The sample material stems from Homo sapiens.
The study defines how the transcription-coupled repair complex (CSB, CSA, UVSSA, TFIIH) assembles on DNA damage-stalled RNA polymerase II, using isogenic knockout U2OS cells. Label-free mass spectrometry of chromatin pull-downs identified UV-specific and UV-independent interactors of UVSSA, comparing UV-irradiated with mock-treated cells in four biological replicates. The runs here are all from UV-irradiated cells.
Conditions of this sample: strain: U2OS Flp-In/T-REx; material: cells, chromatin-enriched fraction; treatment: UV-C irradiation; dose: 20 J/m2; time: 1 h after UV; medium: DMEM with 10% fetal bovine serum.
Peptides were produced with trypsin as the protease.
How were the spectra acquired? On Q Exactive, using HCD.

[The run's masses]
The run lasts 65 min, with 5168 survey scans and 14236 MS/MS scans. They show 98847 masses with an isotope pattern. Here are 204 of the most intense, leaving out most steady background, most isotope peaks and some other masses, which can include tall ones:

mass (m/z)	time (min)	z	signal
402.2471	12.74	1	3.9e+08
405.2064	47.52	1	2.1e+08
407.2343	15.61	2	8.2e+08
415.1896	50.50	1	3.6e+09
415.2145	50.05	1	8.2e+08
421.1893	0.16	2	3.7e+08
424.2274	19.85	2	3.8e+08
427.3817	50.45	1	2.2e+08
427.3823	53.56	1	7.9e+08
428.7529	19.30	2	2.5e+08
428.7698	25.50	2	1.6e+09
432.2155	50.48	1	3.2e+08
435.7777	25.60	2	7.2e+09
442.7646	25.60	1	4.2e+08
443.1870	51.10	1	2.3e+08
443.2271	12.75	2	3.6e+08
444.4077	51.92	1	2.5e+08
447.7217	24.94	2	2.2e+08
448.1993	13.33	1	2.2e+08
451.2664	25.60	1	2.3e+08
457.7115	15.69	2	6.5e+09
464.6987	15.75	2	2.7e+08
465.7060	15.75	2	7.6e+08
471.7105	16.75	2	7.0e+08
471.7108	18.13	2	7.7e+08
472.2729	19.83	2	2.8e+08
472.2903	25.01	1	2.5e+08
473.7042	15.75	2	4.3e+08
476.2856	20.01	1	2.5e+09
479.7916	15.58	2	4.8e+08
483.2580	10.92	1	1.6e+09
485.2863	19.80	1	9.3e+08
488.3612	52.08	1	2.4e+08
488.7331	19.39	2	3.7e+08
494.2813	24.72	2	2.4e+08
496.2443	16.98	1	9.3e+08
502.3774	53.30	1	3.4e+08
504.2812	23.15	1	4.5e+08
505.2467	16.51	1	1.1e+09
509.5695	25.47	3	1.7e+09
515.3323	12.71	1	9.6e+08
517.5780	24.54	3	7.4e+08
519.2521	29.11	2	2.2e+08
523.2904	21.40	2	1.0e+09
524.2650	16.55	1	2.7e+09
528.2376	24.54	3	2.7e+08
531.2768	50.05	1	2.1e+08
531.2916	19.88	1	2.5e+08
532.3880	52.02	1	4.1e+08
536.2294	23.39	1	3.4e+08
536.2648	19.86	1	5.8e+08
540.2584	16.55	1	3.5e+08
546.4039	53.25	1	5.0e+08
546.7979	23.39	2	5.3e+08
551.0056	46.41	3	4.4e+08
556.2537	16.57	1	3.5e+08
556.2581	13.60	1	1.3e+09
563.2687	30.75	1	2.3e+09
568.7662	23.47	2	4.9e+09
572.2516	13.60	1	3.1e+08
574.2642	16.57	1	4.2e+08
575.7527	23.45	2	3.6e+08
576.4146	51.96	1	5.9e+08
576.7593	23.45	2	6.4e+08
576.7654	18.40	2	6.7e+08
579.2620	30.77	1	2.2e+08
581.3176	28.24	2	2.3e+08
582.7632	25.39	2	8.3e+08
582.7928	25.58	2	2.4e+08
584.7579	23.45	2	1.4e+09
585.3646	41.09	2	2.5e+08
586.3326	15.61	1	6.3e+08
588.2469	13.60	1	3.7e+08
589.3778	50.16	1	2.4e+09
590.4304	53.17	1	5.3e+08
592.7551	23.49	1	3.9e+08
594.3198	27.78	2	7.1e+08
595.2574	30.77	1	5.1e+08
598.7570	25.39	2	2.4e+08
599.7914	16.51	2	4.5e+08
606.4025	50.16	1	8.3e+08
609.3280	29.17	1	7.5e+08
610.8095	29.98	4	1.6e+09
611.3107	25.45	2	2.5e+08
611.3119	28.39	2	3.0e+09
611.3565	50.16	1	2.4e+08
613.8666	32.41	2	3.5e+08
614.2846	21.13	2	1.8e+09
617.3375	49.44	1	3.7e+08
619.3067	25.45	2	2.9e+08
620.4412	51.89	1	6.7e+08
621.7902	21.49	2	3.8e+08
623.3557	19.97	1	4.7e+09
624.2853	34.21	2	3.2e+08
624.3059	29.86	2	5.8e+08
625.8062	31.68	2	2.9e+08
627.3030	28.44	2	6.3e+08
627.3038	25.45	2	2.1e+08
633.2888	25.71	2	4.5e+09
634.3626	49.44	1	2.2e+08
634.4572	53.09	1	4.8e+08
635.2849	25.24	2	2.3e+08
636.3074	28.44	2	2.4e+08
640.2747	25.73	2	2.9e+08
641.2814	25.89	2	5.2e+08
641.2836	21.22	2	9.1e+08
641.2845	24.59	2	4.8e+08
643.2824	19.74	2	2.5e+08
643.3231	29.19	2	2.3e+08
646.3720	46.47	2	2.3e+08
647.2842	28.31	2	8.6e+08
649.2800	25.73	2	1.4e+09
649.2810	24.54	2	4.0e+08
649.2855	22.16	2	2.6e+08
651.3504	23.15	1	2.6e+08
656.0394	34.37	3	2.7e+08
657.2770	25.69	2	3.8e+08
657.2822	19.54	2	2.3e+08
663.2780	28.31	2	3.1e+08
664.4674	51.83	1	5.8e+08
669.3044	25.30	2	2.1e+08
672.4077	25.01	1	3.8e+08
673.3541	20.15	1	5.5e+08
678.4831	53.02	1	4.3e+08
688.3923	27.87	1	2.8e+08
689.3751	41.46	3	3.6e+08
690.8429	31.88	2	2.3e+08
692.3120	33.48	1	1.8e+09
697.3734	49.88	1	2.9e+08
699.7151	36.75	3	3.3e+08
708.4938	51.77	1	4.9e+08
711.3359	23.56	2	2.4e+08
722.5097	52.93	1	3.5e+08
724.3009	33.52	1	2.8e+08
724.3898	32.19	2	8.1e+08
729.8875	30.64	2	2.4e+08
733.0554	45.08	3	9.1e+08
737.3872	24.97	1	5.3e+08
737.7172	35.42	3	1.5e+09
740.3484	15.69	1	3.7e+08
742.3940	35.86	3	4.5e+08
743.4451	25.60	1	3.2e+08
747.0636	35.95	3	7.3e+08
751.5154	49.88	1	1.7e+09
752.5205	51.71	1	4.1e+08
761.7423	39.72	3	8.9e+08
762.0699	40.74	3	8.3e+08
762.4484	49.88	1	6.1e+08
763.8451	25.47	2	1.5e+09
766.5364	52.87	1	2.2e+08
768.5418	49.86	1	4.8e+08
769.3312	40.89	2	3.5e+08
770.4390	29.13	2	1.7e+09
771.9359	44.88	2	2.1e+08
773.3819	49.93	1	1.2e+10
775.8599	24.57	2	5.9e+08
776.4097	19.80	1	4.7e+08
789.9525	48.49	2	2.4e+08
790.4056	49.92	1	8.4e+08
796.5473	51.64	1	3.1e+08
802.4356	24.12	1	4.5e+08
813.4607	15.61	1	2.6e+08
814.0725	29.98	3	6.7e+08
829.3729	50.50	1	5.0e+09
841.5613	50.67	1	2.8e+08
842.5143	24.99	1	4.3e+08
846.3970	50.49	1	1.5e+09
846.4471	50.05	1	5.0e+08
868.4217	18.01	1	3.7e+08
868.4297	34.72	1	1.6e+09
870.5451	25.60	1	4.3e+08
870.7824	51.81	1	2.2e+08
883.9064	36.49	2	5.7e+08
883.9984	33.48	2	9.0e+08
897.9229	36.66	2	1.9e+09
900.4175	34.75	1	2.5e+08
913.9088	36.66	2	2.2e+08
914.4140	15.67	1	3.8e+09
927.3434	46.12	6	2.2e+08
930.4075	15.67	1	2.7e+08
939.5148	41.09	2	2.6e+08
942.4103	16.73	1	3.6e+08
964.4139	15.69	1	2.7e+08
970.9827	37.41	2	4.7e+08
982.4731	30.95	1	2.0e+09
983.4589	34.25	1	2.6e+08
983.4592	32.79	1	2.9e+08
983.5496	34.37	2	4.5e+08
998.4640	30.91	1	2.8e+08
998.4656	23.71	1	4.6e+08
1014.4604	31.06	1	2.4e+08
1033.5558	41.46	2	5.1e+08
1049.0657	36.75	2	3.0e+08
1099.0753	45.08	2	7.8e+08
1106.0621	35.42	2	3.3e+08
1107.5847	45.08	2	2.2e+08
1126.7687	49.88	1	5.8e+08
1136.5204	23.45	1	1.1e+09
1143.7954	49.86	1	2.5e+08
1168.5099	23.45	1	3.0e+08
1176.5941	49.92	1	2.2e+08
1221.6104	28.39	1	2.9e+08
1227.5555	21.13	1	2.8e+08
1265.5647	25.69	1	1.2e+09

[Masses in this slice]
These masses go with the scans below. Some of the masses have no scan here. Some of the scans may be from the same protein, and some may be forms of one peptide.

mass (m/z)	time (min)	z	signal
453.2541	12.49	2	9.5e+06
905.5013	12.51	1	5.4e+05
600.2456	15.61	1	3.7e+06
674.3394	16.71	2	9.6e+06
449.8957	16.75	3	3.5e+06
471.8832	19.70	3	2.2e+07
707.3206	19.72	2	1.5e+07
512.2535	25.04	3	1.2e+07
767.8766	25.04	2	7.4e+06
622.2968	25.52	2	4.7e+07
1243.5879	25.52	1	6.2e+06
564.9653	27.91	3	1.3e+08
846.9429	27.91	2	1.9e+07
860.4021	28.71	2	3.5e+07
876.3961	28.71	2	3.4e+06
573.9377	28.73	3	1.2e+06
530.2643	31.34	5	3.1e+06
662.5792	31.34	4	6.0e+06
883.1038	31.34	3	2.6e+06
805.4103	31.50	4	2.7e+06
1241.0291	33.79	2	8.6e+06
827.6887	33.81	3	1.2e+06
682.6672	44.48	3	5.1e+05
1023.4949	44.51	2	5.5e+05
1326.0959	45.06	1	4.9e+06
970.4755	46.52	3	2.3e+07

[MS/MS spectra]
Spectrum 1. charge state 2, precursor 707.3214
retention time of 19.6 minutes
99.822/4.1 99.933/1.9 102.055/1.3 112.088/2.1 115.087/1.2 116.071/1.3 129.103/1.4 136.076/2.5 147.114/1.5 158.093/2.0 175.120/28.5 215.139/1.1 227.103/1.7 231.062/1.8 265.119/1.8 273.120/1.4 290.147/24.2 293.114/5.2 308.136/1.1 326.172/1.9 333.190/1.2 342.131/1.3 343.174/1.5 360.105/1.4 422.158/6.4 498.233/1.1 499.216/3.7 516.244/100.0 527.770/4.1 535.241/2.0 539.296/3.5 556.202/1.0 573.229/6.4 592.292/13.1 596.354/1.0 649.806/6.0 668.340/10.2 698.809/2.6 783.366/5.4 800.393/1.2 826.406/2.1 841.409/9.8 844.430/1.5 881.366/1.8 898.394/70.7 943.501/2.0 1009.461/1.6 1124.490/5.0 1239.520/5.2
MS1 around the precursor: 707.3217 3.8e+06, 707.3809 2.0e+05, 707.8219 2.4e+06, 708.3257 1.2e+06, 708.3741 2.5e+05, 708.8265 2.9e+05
Peak annotations:
- 175.120: y1 +R
- 290.147: y2 +D
- 516.244: y4 +PE
- 841.409: y7 +PLD
- 527.770: y9 2+ +GR
- 592.292: y10 2+ +E
- 649.806: y11 2+ +D
- 231.062: b2 +DD
- 360.105: b3 +E
- 573.229: b5 +GR
- 783.366: b7 +PL
- 898.394: b8 +D
- 1124.490: b10 +PE
- 1239.520: b11 +D
- 158.093: y1-NH3
- 273.120: y2-NH3
- 498.233: y4-H2O
- 499.216: y4-NH3
- 556.202: b5-NH3
- 881.366: b8-NH3
- 698.809: parent-NH3 2+
- 227.103: int(PE)
- 326.172: int(PLD)
- 342.131: int(DPE)
- 343.174: int(EGR)
- 102.055: imm. E
- 112.088: imm. R-NH3
Hits:
- DDEGRPLDPEDR: 0.99

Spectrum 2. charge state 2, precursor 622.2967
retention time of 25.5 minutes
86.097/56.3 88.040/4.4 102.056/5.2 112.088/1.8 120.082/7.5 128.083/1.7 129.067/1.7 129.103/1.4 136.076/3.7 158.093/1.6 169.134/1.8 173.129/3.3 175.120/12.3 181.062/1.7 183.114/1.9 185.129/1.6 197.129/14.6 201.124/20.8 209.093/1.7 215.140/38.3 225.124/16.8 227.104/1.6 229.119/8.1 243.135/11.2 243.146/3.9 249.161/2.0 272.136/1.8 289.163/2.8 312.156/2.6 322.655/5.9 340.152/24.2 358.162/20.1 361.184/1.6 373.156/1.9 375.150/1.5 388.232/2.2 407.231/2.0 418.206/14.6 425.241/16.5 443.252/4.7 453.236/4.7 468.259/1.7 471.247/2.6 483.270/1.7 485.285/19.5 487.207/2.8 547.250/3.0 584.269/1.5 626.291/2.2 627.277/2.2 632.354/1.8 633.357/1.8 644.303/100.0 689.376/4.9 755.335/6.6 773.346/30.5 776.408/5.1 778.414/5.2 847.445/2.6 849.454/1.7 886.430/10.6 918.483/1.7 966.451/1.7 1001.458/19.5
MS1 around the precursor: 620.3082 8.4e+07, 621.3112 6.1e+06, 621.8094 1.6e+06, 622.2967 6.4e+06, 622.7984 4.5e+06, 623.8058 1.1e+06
Peak annotations:
- 175.120: y1 +R
- 361.184: y3 +GE
- 418.206: y4 +G
- 547.250: y5 +E
- 644.303: y6 +P
- 322.655: y6 2+
- 773.346: y7 +E
- 886.430: y8 +I
- 1001.458: y9 +D
- 243.135: b2 +EL
- 358.162: b3 +D
- 471.247: b4 +I
- 158.093: y1-NH3
- 626.291: y6-H2O
- 627.277: y6-NH3
- 755.335: y7-H2O
- 225.124: b2-H2O
- 340.152: b3-H2O
- 453.236: b4-H2O
- 102.056: a1
- 215.140: a2
- 443.252: a4
- 201.124: int(LD-CO)
- 209.093: int(EP-H2O)
- 227.104: int(EP)
- 229.119: int(LD)
- 86.097: imm. L/I
- 88.040: imm. D
- 112.088: imm. R-NH3
Hits:
- ELDIEPEGGER: 0.99

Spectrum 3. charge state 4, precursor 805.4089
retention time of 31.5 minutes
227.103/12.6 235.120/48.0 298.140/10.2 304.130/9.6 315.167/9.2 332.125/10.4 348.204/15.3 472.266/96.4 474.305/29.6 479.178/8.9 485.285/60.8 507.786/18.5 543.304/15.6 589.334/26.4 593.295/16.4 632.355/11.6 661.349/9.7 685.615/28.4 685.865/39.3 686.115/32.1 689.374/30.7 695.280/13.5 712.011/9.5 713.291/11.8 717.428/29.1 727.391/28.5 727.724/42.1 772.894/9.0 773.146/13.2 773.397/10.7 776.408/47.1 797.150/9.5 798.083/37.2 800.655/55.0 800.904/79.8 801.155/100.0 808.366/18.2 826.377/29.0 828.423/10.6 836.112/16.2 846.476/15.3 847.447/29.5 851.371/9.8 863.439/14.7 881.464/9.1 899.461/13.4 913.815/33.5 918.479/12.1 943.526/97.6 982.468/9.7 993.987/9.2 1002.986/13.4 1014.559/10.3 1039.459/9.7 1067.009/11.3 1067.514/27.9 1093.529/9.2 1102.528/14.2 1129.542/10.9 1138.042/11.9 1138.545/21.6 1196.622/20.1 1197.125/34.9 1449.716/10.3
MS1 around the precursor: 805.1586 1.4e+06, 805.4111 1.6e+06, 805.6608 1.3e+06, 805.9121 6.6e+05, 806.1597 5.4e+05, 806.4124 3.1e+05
Peak annotations:
- 474.305: y4
- 589.334: y5 +D
- 717.428: y6 +K
- 846.476: y7 +E
- 943.526: y8 +P
- 472.266: y8 2+
- 1014.559: y9 +A
- 507.786: y9 2+
- 543.304: y10 2+ +A
- 727.391: y19 3+
- 1196.622: y21 2+ +PD
- 798.083: y21 3+
- 881.464: y23 3+ +HI
- 913.815: y24 3+ +P
- 772.894: y27 4+ +GYE
- 479.178: b4
- 713.291: b6 +PH
- 826.377: b7 +I
- 1067.009: b18 2+
- 1102.528: b19 2+ +A
- 1138.042: b20 2+ +A
- 332.125: b3-H2O
- 695.280: b6-H2O
- 808.366: b7-H2O
- 1093.529: b19-H2O 2+
- 1129.542: b20-NH3 2+
- 800.655: parent-H2O 4+
- 800.904: parent-NH3 4+
- 227.103: int(EP)
- 235.120: int(PH)
- 298.140: int(APE)
- 348.204: int(PHI)
- 727.724: y19 3+ isotope
- 773.146: y27 4+ isotope
- 773.397: y27 4+ 2nd isotope
- 801.155: parent-NH3 4+ isotope
- 1067.514: b18 2+ isotope
- 1138.545: b20 2+ isotope
- 1197.125: y21 2+ isotope
Hits:
- EGYEPHIPDHLRPEYGLEAAPEKDTVVR picked at isotope +1: 0.90

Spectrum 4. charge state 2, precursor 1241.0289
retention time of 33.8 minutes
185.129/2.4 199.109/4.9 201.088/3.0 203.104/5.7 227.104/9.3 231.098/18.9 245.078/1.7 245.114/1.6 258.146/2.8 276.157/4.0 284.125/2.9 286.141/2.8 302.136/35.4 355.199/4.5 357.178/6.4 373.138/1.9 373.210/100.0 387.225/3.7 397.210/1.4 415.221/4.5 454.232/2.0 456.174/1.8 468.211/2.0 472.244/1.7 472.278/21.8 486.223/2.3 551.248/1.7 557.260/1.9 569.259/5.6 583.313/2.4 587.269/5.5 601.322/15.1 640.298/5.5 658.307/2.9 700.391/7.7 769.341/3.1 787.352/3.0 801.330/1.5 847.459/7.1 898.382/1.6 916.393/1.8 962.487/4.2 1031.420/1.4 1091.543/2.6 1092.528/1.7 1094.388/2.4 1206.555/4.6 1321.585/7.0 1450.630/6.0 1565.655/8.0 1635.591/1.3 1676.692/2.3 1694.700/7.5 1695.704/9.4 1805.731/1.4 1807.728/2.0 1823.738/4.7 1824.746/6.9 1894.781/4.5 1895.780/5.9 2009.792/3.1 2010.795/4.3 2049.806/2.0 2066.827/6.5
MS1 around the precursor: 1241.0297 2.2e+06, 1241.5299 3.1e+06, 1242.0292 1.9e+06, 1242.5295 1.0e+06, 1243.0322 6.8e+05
Peak annotations:
- 276.157: y2 +EK
- 373.210: y3 +P
- 472.278: y4 +V
- 601.322: y5 +E
- 700.391: y6 +V
- 847.459: y7 +F
- 962.487: y8 +D
- 1206.555: y10 +DE
- 1321.585: y11 +D
- 1450.630: y12 +E
- 1565.655: y13 +D
- 1694.700: y14 +E
- 1823.738: y15 +E
- 1894.781: y16 +A
- 2066.827: y18 +GD
- 231.098: b2 +TE
- 302.136: b3 +A
- 415.221: b4 +L
- 472.244: b5 +G
- 587.269: b6 +D
- 658.307: b7 +A
- 787.352: b8 +E
- 916.393: b9 +E
- 1031.420: b10 +D
- 258.146: y2-H2O
- 355.199: y3-H2O
- 583.313: y5-H2O
- 1676.692: y14-H2O
- 1805.731: y15-H2O
- 2049.806: y18-NH3
- 284.125: b3-H2O
- 397.210: b4-H2O
- 454.232: b5-H2O
- 569.259: b6-H2O
- 640.298: b7-H2O
- 769.341: b8-H2O
- 898.382: b9-H2O
- 203.104: a2
- 387.225: a4
- 185.129: int(AL)
- 199.109: int(PE-CO)
- 201.088: int(EA)
- 227.104: int(PE)
- 245.078: int(ED)
- 286.141: int(LGD)
- 357.178: int(ALGD)
- 373.138: int(GDAE)
- 1695.704: y14 isotope
- 1824.746: y15 isotope
- 1895.780: y16 isotope
Hits:
- TEALGDAEEDEDDEDFVEVPEK: 0.99

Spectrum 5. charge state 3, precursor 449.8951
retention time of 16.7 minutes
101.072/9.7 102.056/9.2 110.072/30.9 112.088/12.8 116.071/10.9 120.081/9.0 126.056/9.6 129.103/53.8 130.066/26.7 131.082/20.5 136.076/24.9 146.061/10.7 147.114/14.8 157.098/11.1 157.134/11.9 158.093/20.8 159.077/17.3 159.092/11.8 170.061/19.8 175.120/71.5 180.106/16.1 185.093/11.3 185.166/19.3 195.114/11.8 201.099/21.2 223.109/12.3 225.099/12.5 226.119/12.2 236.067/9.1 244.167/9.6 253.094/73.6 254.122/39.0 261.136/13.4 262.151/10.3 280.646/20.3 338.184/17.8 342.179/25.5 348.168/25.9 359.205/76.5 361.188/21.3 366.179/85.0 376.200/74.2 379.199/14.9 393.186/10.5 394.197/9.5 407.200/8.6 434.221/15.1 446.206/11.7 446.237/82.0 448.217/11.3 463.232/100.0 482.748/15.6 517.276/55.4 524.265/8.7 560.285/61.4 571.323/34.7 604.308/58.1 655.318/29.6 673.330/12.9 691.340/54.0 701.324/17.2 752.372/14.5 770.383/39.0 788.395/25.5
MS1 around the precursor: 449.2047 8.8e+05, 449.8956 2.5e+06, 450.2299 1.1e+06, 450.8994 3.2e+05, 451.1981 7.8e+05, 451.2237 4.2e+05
Peak annotations:
- 175.120: y1 +R
- 262.151: y2 +S
- 359.205: y3 +P
- 180.106: y3 2+
- 446.237: y4 +S
- 517.276: y5 +A
- 604.308: y6 +S
- 691.340: y7 +S
- 788.395: y8 +P
- 253.094: b2 +DH
- 366.179: b3 +L
- 463.232: b4 +P
- 560.285: b5 +P
- 280.646: b5 2+
- 158.093: y1-NH3
- 342.179: y3-NH3
- 673.330: y7-H2O
- 770.383: y8-H2O
- 434.221: y9-H2O 2+
- 482.748: y10-H2O 2+
- 348.168: b3-H2O
- 407.200: b8-H2O 2+
- 225.099: a2
- 338.184: a3
- 131.082: int(SA-CO)
- 157.098: int(PS-CO)
- 159.077: int(SA)
- 185.093: int(PS)
- 195.114: int(PP)
- 379.199: int(PPPS)
- 110.072: imm. H
- 112.088: imm. R-NH3
Hits:
- DHLPPPSSASPSR: 0.99

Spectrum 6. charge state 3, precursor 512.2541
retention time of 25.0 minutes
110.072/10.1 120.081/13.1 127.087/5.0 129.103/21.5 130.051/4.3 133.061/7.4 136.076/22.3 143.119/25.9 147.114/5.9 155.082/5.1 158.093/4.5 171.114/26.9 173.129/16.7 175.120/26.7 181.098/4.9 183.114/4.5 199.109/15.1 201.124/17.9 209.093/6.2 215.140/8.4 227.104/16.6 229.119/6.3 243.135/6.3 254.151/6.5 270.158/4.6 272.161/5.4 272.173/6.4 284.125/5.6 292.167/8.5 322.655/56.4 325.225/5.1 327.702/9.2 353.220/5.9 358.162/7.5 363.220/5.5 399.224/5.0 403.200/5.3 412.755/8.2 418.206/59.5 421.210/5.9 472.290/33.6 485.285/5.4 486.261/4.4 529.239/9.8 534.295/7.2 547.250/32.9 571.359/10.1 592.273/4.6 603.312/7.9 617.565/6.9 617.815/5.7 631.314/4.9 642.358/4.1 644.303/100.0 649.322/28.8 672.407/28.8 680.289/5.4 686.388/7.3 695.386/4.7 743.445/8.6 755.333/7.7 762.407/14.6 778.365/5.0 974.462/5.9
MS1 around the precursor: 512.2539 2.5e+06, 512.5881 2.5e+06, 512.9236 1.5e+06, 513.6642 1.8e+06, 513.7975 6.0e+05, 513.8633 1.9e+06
Compared with scan 2, this peptide measures about 291.16 Da heavier. The peaks in common include scan 2's y1, y4, y5, y6 and y6 2+. Moved by the same mass: scan 2's b2 to 534.295 (b4 here), b3 to 649.322 (b5 here), b4 to 762.407 (b6 here).
Peak annotations:
- 175.120: y1 +R
- 181.098: y3 2+ +GE
- 418.206: y4 +G
- 547.250: y5 +E
- 644.303: y6 +P
- 322.655: y6 2+
- 292.167: b2 +YK
- 421.210: b3 +E
- 534.295: b4 +L
- 649.322: b5 +D
- 762.407: b6 +I
- 158.093: y1-NH3
- 529.239: y5-H2O
- 755.333: y7-H2O
- 403.200: b3-H2O
- 631.314: b5-H2O
- 199.109: int(EP-CO)
- 201.124: int(LD-CO)
- 209.093: int(EP-H2O)
- 215.140: int(EL-CO)
- 227.104: int(EP)
- 229.119: int(LD)
- 243.135: int(EL)
- 284.125: int(PEG)
- 358.162: int(ELD)
- 486.261: int(KELD)
- 136.076: imm. Y
Hits:
- YKELDIEPEGGER: 0.99

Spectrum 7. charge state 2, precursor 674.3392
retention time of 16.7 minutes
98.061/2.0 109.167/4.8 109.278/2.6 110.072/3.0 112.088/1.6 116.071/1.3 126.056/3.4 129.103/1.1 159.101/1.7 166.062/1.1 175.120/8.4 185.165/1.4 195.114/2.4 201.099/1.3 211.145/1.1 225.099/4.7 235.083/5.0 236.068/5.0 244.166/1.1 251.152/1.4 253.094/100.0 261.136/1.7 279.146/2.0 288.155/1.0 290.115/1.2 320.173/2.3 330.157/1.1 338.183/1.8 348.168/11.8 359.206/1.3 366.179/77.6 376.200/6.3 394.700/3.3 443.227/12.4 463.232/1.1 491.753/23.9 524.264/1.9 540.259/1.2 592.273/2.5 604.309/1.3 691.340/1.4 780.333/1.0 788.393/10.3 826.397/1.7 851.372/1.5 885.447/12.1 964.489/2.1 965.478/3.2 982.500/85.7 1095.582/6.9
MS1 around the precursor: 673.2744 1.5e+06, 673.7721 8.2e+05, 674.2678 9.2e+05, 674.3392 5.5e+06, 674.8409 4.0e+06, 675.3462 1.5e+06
The same neutral mass as scan 5, in a different charge state and at about the same time. Shared peaks include scan 5's b2, b3, b4, y1, y3, y6, y7 and y8.
Peak annotations:
- 175.120: y1 +R
- 359.206: y3 +PS
- 604.309: y6 +SAS
- 691.340: y7 +S
- 788.393: y8 +P
- 394.700: y8 2+
- 885.447: y9 +P
- 443.227: y9 2+
- 982.500: y10 +P
- 491.753: y10 2+
- 1095.582: y11 +L
- 253.094: b2 +DH
- 366.179: b3 +L
- 463.232: b4 +P
- 964.489: y10-H2O
- 965.478: y10-NH3
- 235.083: b2-H2O
- 348.168: b3-H2O
- 225.099: a2
- 338.183: a3
- 195.114: int(PP)
- 211.145: int(LP)
- 251.152: int(HL)
- 110.072: imm. H
- 112.088: imm. R-NH3
Hits:
- DHLPPPSSASPSR: 0.99

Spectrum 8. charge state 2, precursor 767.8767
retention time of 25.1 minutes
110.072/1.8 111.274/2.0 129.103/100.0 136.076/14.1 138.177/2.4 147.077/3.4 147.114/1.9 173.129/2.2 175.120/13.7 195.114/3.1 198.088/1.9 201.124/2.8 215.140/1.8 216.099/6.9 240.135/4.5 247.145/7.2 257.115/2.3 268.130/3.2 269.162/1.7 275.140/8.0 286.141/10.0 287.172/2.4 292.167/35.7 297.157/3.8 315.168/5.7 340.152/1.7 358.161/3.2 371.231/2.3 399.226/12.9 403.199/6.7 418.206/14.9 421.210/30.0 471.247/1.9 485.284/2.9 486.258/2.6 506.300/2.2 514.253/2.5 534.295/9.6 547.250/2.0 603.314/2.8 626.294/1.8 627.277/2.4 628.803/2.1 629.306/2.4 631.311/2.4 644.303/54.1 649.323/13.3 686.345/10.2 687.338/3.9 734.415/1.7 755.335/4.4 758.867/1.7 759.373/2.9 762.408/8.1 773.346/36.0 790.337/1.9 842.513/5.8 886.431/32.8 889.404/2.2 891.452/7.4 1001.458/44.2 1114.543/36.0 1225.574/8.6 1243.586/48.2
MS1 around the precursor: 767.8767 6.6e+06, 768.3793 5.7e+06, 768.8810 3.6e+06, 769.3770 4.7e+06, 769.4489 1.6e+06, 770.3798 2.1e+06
Same neutral mass as scan 6, at another charge and at about the same time. Shared peaks include scan 6's b3, b4, b5, b6, y1, y4, y5 and y6.
Peak annotations:
- 175.120: y1 +R
- 418.206: y4 +GGE
- 547.250: y5 +E
- 644.303: y6 +P
- 773.346: y7 +E
- 886.431: y8 +I
- 1001.458: y9 +D
- 1114.543: y10 +L
- 1243.586: y11 +E
- 686.345: y12 2+ +K
- 292.167: b2 +YK
- 421.210: b3 +E
- 534.295: b4 +L
- 649.323: b5 +D
- 762.408: b6 +I
- 891.452: b7 +E
- 626.294: y6-H2O
- 627.277: y6-NH3
- 755.335: y7-H2O
- 1225.574: y11-H2O
- 275.140: b2-NH3
- 403.199: b3-H2O
- 631.311: b5-H2O
- 506.300: a4
- 734.415: a6
- 758.867: parent-H2O 2+
- 340.152: int(ELD-H2O)
- 358.161: int(ELD)
- 371.231: int(KEL)
- 471.247: int(ELDI)
- 486.258: int(KELD)
- 136.076: imm. Y
- 759.373: parent-H2O 2+ isotope
Hits:
- YKELDIEPEGGER: 0.99

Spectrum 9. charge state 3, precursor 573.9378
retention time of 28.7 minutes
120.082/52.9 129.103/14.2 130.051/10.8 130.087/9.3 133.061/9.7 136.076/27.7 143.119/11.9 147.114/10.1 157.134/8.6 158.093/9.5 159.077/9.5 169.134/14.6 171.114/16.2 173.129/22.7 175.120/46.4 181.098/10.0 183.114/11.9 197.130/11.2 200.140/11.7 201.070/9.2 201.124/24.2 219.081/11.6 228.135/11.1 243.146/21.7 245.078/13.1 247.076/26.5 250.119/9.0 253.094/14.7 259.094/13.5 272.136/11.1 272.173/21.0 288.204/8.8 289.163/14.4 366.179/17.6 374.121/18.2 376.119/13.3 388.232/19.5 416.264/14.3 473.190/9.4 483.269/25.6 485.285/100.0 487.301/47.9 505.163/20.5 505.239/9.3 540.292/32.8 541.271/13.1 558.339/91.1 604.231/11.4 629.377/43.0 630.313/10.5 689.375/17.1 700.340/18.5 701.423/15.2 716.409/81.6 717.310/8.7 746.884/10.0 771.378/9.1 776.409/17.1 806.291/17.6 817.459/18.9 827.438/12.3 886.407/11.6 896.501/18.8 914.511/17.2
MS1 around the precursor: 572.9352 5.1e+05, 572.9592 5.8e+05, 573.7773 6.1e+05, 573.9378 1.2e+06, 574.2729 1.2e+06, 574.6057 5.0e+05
Peak annotations:
- 175.120: y1 +R
- 288.204: y2 +L
- 416.264: y3 +Q
- 487.301: y4 +A
- 558.339: y5 +A
- 629.377: y6 +A
- 716.409: y7 +S
- 817.459: y8 +T
- 914.511: y9 +P
- 247.076: b2 +MD
- 376.119: b3 +E
- 505.163: b4 +E
- 604.231: b5 +V
- 806.291: b7 +SD
- 158.093: y1-NH3
- 896.501: y9-H2O
- 219.081: a2
- 374.121: int(DEE)
- 473.190: int(DEEV)
Hits:
- MDEEVSDPTSAAAQLR: 0.99

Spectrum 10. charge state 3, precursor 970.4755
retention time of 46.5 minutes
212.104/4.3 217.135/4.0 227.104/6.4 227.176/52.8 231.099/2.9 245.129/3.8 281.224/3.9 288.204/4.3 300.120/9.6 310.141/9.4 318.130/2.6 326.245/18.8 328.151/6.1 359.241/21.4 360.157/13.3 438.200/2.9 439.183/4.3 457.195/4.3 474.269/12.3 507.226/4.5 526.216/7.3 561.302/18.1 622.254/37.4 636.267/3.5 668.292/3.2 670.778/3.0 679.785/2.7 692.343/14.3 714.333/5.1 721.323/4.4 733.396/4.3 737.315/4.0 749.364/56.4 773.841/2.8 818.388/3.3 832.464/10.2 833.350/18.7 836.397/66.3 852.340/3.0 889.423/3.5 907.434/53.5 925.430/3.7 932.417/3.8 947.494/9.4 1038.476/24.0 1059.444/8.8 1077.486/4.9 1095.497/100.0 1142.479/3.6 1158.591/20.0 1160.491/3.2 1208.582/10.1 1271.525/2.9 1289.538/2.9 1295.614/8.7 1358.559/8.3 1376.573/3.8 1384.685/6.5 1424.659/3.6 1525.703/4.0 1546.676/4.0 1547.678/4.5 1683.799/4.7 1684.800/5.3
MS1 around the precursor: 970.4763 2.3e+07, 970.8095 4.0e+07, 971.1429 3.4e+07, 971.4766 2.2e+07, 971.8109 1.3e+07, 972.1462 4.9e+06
Peak annotations:
- 288.204: y2 +LR
- 359.241: y3 +A
- 474.269: y4 +D
- 561.302: y5 +S
- 692.343: y6 +M
- 749.364: y7 +G
- 836.397: y8 +S
- 907.434: y9 +A
- 1038.476: y10 +M
- 1095.497: y11 +G
- 1208.582: y12 +L
- 1295.614: y13 +S
- 1424.659: y14 +E
- 1525.703: y15 +T
- 227.176: b2 +LL
- 326.245: b3 +V
- 832.464: b7
- 947.494: b8 +D
- 1158.591: b10 +PN
- 1384.685: b12 +PE
- 818.388: y8-H2O
- 889.423: y9-H2O
- 1077.486: y11-H2O
- 1683.799: b15-H2O
- 212.104: int(PN)
- 217.135: int(PF-CO)
- 227.104: int(PE)
- 231.099: int(ET)
- 245.129: int(PF)
- 300.120: int(TES-H2O)
- 310.141: int(PET-H2O)
- 318.130: int(TES)
- 328.151: int(PET)
- 360.157: int(PFD)
- 438.200: int(PNPE)
- 457.195: int(PETE)
- 507.226: int(PFDF)
- 622.254: int(PFDFD)
- 668.292: int(PNPETE)
- 1684.800: b15-H2O isotope
Hits:
- LLVPFDFDPNPETESLGMASGMSDALR: 0.99

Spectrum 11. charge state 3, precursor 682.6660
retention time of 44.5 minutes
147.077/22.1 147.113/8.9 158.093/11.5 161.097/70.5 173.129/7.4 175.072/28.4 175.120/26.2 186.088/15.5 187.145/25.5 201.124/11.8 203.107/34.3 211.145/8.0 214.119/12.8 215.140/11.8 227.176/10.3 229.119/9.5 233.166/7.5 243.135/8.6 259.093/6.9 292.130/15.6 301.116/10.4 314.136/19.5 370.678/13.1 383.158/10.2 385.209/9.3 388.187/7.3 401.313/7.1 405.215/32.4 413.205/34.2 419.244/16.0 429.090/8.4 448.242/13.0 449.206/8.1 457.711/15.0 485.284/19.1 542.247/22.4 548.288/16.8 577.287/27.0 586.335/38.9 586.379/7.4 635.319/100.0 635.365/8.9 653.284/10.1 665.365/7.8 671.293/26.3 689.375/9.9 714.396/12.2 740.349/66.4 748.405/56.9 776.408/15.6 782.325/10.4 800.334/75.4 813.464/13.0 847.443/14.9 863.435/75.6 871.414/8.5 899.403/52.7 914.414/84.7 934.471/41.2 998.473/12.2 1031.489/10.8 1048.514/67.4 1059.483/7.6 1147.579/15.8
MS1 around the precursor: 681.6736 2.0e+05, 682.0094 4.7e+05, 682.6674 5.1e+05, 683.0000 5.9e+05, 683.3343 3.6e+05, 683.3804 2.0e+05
Peak annotations:
- 175.120: y1 +R
- 419.244: y3 +ML
- 548.288: y4 +E
- 635.319: y5 +S
- 748.405: y6 +I
- 863.435: y7 +D
- 934.471: y8 +A
- 1048.514: y9 +N
- 1147.579: y10 +V
- 314.136: b3 +PSE
- 413.205: b4 +V
- 542.247: b5 +E
- 671.293: b6 +E
- 800.334: b7 +E
- 899.403: b8 +V
- 998.473: b9 +V
- 158.093: y1-NH3
- 1031.489: y9-NH3
- 653.284: b6-H2O
- 782.325: b7-H2O
- 385.209: a4
- 173.129: int(IS-CO)
- 186.088: int(NA)
- 201.124: int(IS)
- 214.119: int(VN)
- 229.119: int(EV)
- 259.093: int(EE)
- 301.116: int(NAD)
Hits:
- PSEVEEEVVNADISEMLR: 0.99

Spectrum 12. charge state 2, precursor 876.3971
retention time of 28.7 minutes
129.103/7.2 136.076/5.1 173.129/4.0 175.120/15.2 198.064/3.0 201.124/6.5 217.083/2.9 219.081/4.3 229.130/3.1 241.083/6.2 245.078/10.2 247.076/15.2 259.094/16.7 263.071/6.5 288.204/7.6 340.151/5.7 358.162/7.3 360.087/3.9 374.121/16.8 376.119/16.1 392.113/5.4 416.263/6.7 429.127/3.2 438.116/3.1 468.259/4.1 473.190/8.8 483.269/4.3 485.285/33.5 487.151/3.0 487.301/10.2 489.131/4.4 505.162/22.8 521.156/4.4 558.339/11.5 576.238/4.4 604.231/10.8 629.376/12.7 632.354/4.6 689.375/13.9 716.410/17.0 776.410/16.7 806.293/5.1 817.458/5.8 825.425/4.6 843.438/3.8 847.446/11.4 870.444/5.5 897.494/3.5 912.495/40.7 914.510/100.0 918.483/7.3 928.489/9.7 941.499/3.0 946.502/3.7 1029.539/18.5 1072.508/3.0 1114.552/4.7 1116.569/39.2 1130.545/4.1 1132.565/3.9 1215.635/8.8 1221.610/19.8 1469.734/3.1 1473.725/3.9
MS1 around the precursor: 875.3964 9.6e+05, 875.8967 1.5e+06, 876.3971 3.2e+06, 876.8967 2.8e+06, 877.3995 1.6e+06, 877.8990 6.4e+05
Peak annotations: none made
Hits: unidentified

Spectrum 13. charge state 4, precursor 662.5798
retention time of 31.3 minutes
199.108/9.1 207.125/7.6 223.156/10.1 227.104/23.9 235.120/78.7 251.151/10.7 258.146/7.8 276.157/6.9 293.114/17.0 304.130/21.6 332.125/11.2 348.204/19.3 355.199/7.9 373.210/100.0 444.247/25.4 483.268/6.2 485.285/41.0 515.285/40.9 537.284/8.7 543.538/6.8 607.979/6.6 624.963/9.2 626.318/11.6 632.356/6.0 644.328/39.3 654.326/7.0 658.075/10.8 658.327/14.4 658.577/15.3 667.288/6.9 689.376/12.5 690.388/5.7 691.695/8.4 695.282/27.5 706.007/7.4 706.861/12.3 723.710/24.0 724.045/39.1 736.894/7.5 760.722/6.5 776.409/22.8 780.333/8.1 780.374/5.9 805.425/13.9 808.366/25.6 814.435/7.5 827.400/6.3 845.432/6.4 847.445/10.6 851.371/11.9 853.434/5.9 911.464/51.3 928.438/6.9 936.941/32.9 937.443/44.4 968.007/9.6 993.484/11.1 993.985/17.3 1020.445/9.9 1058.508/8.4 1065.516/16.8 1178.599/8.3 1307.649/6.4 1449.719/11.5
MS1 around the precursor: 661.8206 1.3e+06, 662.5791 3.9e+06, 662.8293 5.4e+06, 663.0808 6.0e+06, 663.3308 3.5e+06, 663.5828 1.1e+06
Peak annotations:
- 276.157: y2 +EK
- 373.210: y3 +P
- 444.247: y4 +A
- 515.285: y5 +A
- 258.146: y5 2+
- 644.328: y6 +E
- 814.435: y8 +GL
- 736.894: y13 2+
- 805.425: y14 2+ +H
- 537.284: y14 3+
- 911.464: y16 2+ +PD
- 607.979: y16 3+
- 968.007: y17 2+ +I
- 723.710: y19 3+ +PH
- 355.199: y3-H2O
- 626.318: y6-H2O
- 332.125: b3-H2O
- 695.282: b6-H2O
- 808.366: b7-H2O
- 1020.445: b9-H2O
- 936.941: b16-H2O 2+
- 993.484: b17-H2O 2+
- 658.075: parent-H2O 4+
- 658.327: parent-NH3 4+
- 199.108: int(EP-CO)
- 207.125: int(PH-CO)
- 223.156: int(HI-CO)
- 227.104: int(EP)
- 235.120: int(PH)
- 251.151: int(HI)
- 293.114: int(YE)
- 348.204: int(PHI)
- 658.577: parent-NH3 4+ isotope
- 724.045: y19 3+ isotope
- 937.443: b16-H2O 2+ isotope
- 993.985: b17-H2O 2+ isotope
Hits:
- EGYEPHIPDHLRPEYGLEAAPEK: 0.99

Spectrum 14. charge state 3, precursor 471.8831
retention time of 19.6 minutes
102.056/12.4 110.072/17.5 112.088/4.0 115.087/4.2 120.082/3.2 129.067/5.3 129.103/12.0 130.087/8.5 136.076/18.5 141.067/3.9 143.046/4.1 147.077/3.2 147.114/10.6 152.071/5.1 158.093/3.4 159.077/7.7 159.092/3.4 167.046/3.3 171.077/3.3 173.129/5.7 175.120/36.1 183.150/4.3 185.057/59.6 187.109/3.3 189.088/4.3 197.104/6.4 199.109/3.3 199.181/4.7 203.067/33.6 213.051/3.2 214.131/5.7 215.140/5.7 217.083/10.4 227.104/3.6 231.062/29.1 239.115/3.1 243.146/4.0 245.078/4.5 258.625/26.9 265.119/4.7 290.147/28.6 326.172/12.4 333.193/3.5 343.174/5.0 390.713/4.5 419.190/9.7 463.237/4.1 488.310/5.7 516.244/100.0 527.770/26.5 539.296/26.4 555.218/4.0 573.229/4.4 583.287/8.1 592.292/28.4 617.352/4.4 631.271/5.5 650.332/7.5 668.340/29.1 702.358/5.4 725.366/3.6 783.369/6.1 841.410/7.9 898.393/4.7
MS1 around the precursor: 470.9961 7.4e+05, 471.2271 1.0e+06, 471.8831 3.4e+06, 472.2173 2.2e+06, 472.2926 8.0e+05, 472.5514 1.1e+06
The same neutral mass as scan 1, at another charge and at about the same time. Recurring here: that scan's b7, b8, y1, y2, y4, y7, y9 2+ and y10 2+.
Peak annotations:
- 175.120: y1 +R
- 290.147: y2 +D
- 419.190: y3 +E
- 516.244: y4 +P
- 258.625: y4 2+
- 631.271: y5 +D
- 841.410: y7 +PL
- 527.770: y9 2+ +GR
- 592.292: y10 2+ +E
- 231.062: b2 +DD
- 573.229: b5 +EGR
- 783.369: b7 +PL
- 898.393: b8 +D
- 158.093: y1-NH3
- 583.287: y10-H2O 2+
- 213.051: b2-H2O
- 555.218: b5-H2O
- 203.067: a2
- 199.109: int(PE-CO)
- 214.131: int(GR)
- 217.083: int(DE-CO)
- 227.104: int(PE)
- 245.078: int(DE)
- 326.172: int(PLD)
- 343.174: int(EGR)
- 102.056: imm. E
- 112.088: imm. R-NH3
Hits:
- DDEGRPLDPEDR: 0.99

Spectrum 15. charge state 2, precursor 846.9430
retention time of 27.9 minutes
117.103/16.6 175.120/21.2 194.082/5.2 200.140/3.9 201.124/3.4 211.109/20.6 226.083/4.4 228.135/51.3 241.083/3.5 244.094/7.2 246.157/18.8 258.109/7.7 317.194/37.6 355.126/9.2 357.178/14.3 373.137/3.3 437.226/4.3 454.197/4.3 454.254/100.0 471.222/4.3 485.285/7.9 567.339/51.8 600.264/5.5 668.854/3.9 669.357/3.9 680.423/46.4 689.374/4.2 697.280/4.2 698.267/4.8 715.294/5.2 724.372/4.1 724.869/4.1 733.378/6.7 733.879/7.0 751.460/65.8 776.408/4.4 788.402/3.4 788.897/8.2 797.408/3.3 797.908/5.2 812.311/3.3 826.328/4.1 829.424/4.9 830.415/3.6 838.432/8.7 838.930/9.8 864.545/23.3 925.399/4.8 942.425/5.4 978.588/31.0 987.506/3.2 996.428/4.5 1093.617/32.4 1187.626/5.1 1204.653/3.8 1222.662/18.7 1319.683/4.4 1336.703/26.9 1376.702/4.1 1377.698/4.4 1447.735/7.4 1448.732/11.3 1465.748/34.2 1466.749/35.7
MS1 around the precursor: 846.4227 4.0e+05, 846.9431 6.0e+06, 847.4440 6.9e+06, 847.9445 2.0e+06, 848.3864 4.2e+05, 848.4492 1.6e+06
Peak annotations:
- 175.120: y1 +R
- 246.157: y2 +A
- 317.194: y3 +A
- 454.254: y4 +H
- 567.339: y5 +I
- 680.423: y6 +L
- 751.460: y7 +A
- 864.545: y8 +L
- 978.588: y9 +N
- 1093.617: y10 +D
- 1222.662: y11 +E
- 1336.703: y12 +N
- 668.854: y12 2+
- 1465.748: y13 +E
- 733.378: y13 2+
- 797.408: y14 2+ +Q
- 228.135: b2 +VQ
- 357.178: b3 +E
- 471.222: b4 +N
- 600.264: b5 +E
- 715.294: b6 +D
- 942.425: b8 +NL
- 1447.735: b13
- 724.372: b13 2+
- 437.226: y4-NH3
- 1204.653: y11-H2O
- 1319.683: y12-NH3
- 1448.732: y13-NH3
- 724.869: y13-NH3 2+
- 788.402: y14-H2O 2+
- 788.897: y14-NH3 2+
- 211.109: b2-NH3
- 454.197: b4-NH3
- 697.280: b6-H2O
- 698.267: b6-NH3
- 812.311: b7-NH3
- 925.399: b8-NH3
- 996.428: b9-NH3
- 200.140: a2
- 838.432: parent-NH3 2+
- 226.083: int(EN-H2O)
- 244.094: int(EN)
- 258.109: int(QE)
- 355.126: int(ENE-H2O)
- 373.137: int(ENE)
- 669.357: y12 2+ isotope
- 733.879: y13 2+ isotope
- 797.908: y14 2+ isotope
- 838.930: parent-NH3 2+ isotope
- 1466.749: y13 isotope
Hits:
- VQENEDNLALIHAAR: 0.99

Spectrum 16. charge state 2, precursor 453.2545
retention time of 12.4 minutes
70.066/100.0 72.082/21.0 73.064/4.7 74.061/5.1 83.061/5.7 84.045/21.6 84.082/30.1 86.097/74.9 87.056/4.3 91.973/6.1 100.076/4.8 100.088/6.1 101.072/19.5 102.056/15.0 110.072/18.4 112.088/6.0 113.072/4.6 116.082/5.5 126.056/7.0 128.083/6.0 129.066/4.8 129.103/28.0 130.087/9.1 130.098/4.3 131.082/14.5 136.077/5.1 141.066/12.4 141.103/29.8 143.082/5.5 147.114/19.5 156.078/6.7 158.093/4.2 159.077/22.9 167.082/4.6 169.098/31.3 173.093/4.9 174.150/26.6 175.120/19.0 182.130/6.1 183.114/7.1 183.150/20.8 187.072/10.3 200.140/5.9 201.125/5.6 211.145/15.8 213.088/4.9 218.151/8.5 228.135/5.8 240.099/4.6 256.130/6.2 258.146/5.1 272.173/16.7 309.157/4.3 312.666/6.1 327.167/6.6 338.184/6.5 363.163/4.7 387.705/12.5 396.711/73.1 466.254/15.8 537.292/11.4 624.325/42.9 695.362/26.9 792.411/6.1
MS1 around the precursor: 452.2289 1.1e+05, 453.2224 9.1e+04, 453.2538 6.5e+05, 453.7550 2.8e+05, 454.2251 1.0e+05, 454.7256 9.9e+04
Peak annotations:
- 175.120: y1 +R
- 272.173: y2 +P
- 466.254: y4 +GH
- 537.292: y5 +A
- 624.325: y6 +S
- 312.666: y6 2+
- 695.362: y7 +A
- 792.411: y8 +P
- 396.711: y8 2+
- 211.145: b2 +LP
- 158.093: y1-NH3
- 387.705: y8-H2O 2+
- 183.150: a2
- 101.072: int(AG-CO)
- 129.066: int(AG)
- 131.082: int(AS-CO)
- 141.066: int(AS-H2O)
- 141.103: int(PA-CO)
- 159.077: int(AS)
- 169.098: int(PA)
- 256.130: int(PAS)
- 327.167: int(PASA)
- 70.066: imm. P
- 86.097: imm. L/I
- 110.072: imm. H
- 112.088: imm. R-NH3
Hits:
- LPASAGHPR: 0.99

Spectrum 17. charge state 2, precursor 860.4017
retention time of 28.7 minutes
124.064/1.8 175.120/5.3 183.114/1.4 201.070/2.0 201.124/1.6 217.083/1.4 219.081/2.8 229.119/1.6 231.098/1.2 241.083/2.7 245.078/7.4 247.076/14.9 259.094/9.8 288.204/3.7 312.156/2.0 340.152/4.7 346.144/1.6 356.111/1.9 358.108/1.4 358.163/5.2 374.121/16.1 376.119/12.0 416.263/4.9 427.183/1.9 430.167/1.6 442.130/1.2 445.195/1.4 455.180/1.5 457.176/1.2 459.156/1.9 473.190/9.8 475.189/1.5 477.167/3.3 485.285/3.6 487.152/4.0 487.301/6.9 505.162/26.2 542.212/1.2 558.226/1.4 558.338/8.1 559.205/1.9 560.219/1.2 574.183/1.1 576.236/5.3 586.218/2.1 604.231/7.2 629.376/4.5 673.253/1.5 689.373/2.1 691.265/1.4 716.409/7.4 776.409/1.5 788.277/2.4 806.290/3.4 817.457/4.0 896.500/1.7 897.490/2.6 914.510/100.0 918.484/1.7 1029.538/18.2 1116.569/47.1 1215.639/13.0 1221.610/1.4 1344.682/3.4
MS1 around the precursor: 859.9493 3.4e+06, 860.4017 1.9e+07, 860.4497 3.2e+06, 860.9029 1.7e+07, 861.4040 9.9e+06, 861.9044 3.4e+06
The same neutral mass as scan 9, at another charge and at about the same time. Recurring here: that scan's y2, y3, y4, y5, y6, y7, y8 and y9.
Peak annotations:
- 175.120: y1 +R
- 288.204: y2 +L
- 416.263: y3 +Q
- 487.301: y4 +A
- 558.338: y5 +A
- 629.376: y6 +A
- 716.409: y7 +S
- 817.457: y8 +T
- 914.510: y9 +P
- 1029.538: y10 +D
- 1116.569: y11 +S
- 1215.639: y12 +V
- 1344.682: y13 +E
- 247.076: b2 +MD
- 376.119: b3 +E
- 505.162: b4 +E
- 604.231: b5 +V
- 691.265: b6 +S
- 806.290: b7 +D
- 896.500: y9-H2O
- 897.490: y9-NH3
- 358.108: b3-H2O
- 487.152: b4-H2O
- 586.218: b5-H2O
- 673.253: b6-H2O
- 788.277: b7-H2O
- 219.081: a2
- 477.167: a4
- 576.236: a5
- 201.124: int(EV-CO)
- 217.083: int(DE-CO)
- 229.119: int(EV)
- 231.098: int(EE-CO)
- 241.083: int(EE-H2O)
- 245.078: int(DE)
- 259.094: int(EE)
- 340.152: int(EEV-H2O)
- 356.111: int(DEE-H2O)
- 358.163: int(EEV)
- 374.121: int(DEE)
- 445.195: int(EEVS)
- 473.190: int(DEEV)
Hits:
- MDEEVSDPTSAAAQLR: 0.99

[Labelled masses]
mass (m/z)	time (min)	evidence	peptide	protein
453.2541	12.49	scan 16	LPASAGHPR	UVSSA
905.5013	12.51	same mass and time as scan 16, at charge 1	LPASAGHPR	UVSSA
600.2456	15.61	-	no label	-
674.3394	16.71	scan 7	DHLPPPSSASPSR	UVSSA
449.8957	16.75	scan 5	DHLPPPSSASPSR	UVSSA
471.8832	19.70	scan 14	DDEGRPLDPEDR	UVSSA
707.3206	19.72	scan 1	DDEGRPLDPEDR	UVSSA
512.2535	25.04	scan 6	YKELDIEPEGGER	UVSSA
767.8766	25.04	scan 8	YKELDIEPEGGER	UVSSA
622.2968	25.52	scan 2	ELDIEPEGGER	UVSSA
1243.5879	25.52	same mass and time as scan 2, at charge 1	ELDIEPEGGER	UVSSA
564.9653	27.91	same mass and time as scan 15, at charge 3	VQENEDNLALIHAAR	UVSSA
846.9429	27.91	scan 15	VQENEDNLALIHAAR	UVSSA
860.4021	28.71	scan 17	MDEEVSDPTSAAAQLR	UVSSA
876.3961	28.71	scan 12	no label	-
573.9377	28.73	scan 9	MDEEVSDPTSAAAQLR	UVSSA
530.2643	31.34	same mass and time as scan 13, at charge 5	EGYEPHIPDHLRPEYGLEAAPEK	UVSSA
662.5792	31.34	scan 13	EGYEPHIPDHLRPEYGLEAAPEK	UVSSA
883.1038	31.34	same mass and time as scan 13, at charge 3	EGYEPHIPDHLRPEYGLEAAPEK	UVSSA
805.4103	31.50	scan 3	EGYEPHIPDHLRPEYGLEAAPEKDTVVR picked at isotope +1	UVSSA
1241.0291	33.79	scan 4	TEALGDAEEDEDDEDFVEVPEK	UVSSA
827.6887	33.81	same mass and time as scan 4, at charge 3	TEALGDAEEDEDDEDFVEVPEK	UVSSA
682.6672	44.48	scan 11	PSEVEEEVVNADISEMLR	UVSSA
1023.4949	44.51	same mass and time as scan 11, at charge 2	PSEVEEEVVNADISEMLR	UVSSA
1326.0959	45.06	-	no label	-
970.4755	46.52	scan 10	LLVPFDFDPNPETESLGMASGMSDALR	UVSSA

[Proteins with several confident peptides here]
- Scans 1, 2, 3, 4, 5, 6, 7, 8, 9, 10, 11, 13, 14, 15, 16 and 17: 12 peptides of UV-stimulated scaffold protein A (UVSSA, Q2YD98). These scans cover residues 202-228, 257-265, 316-330, 378-390, 393-442, 450-465, 469-481, 533-550 and 595-606 of its 709 residues.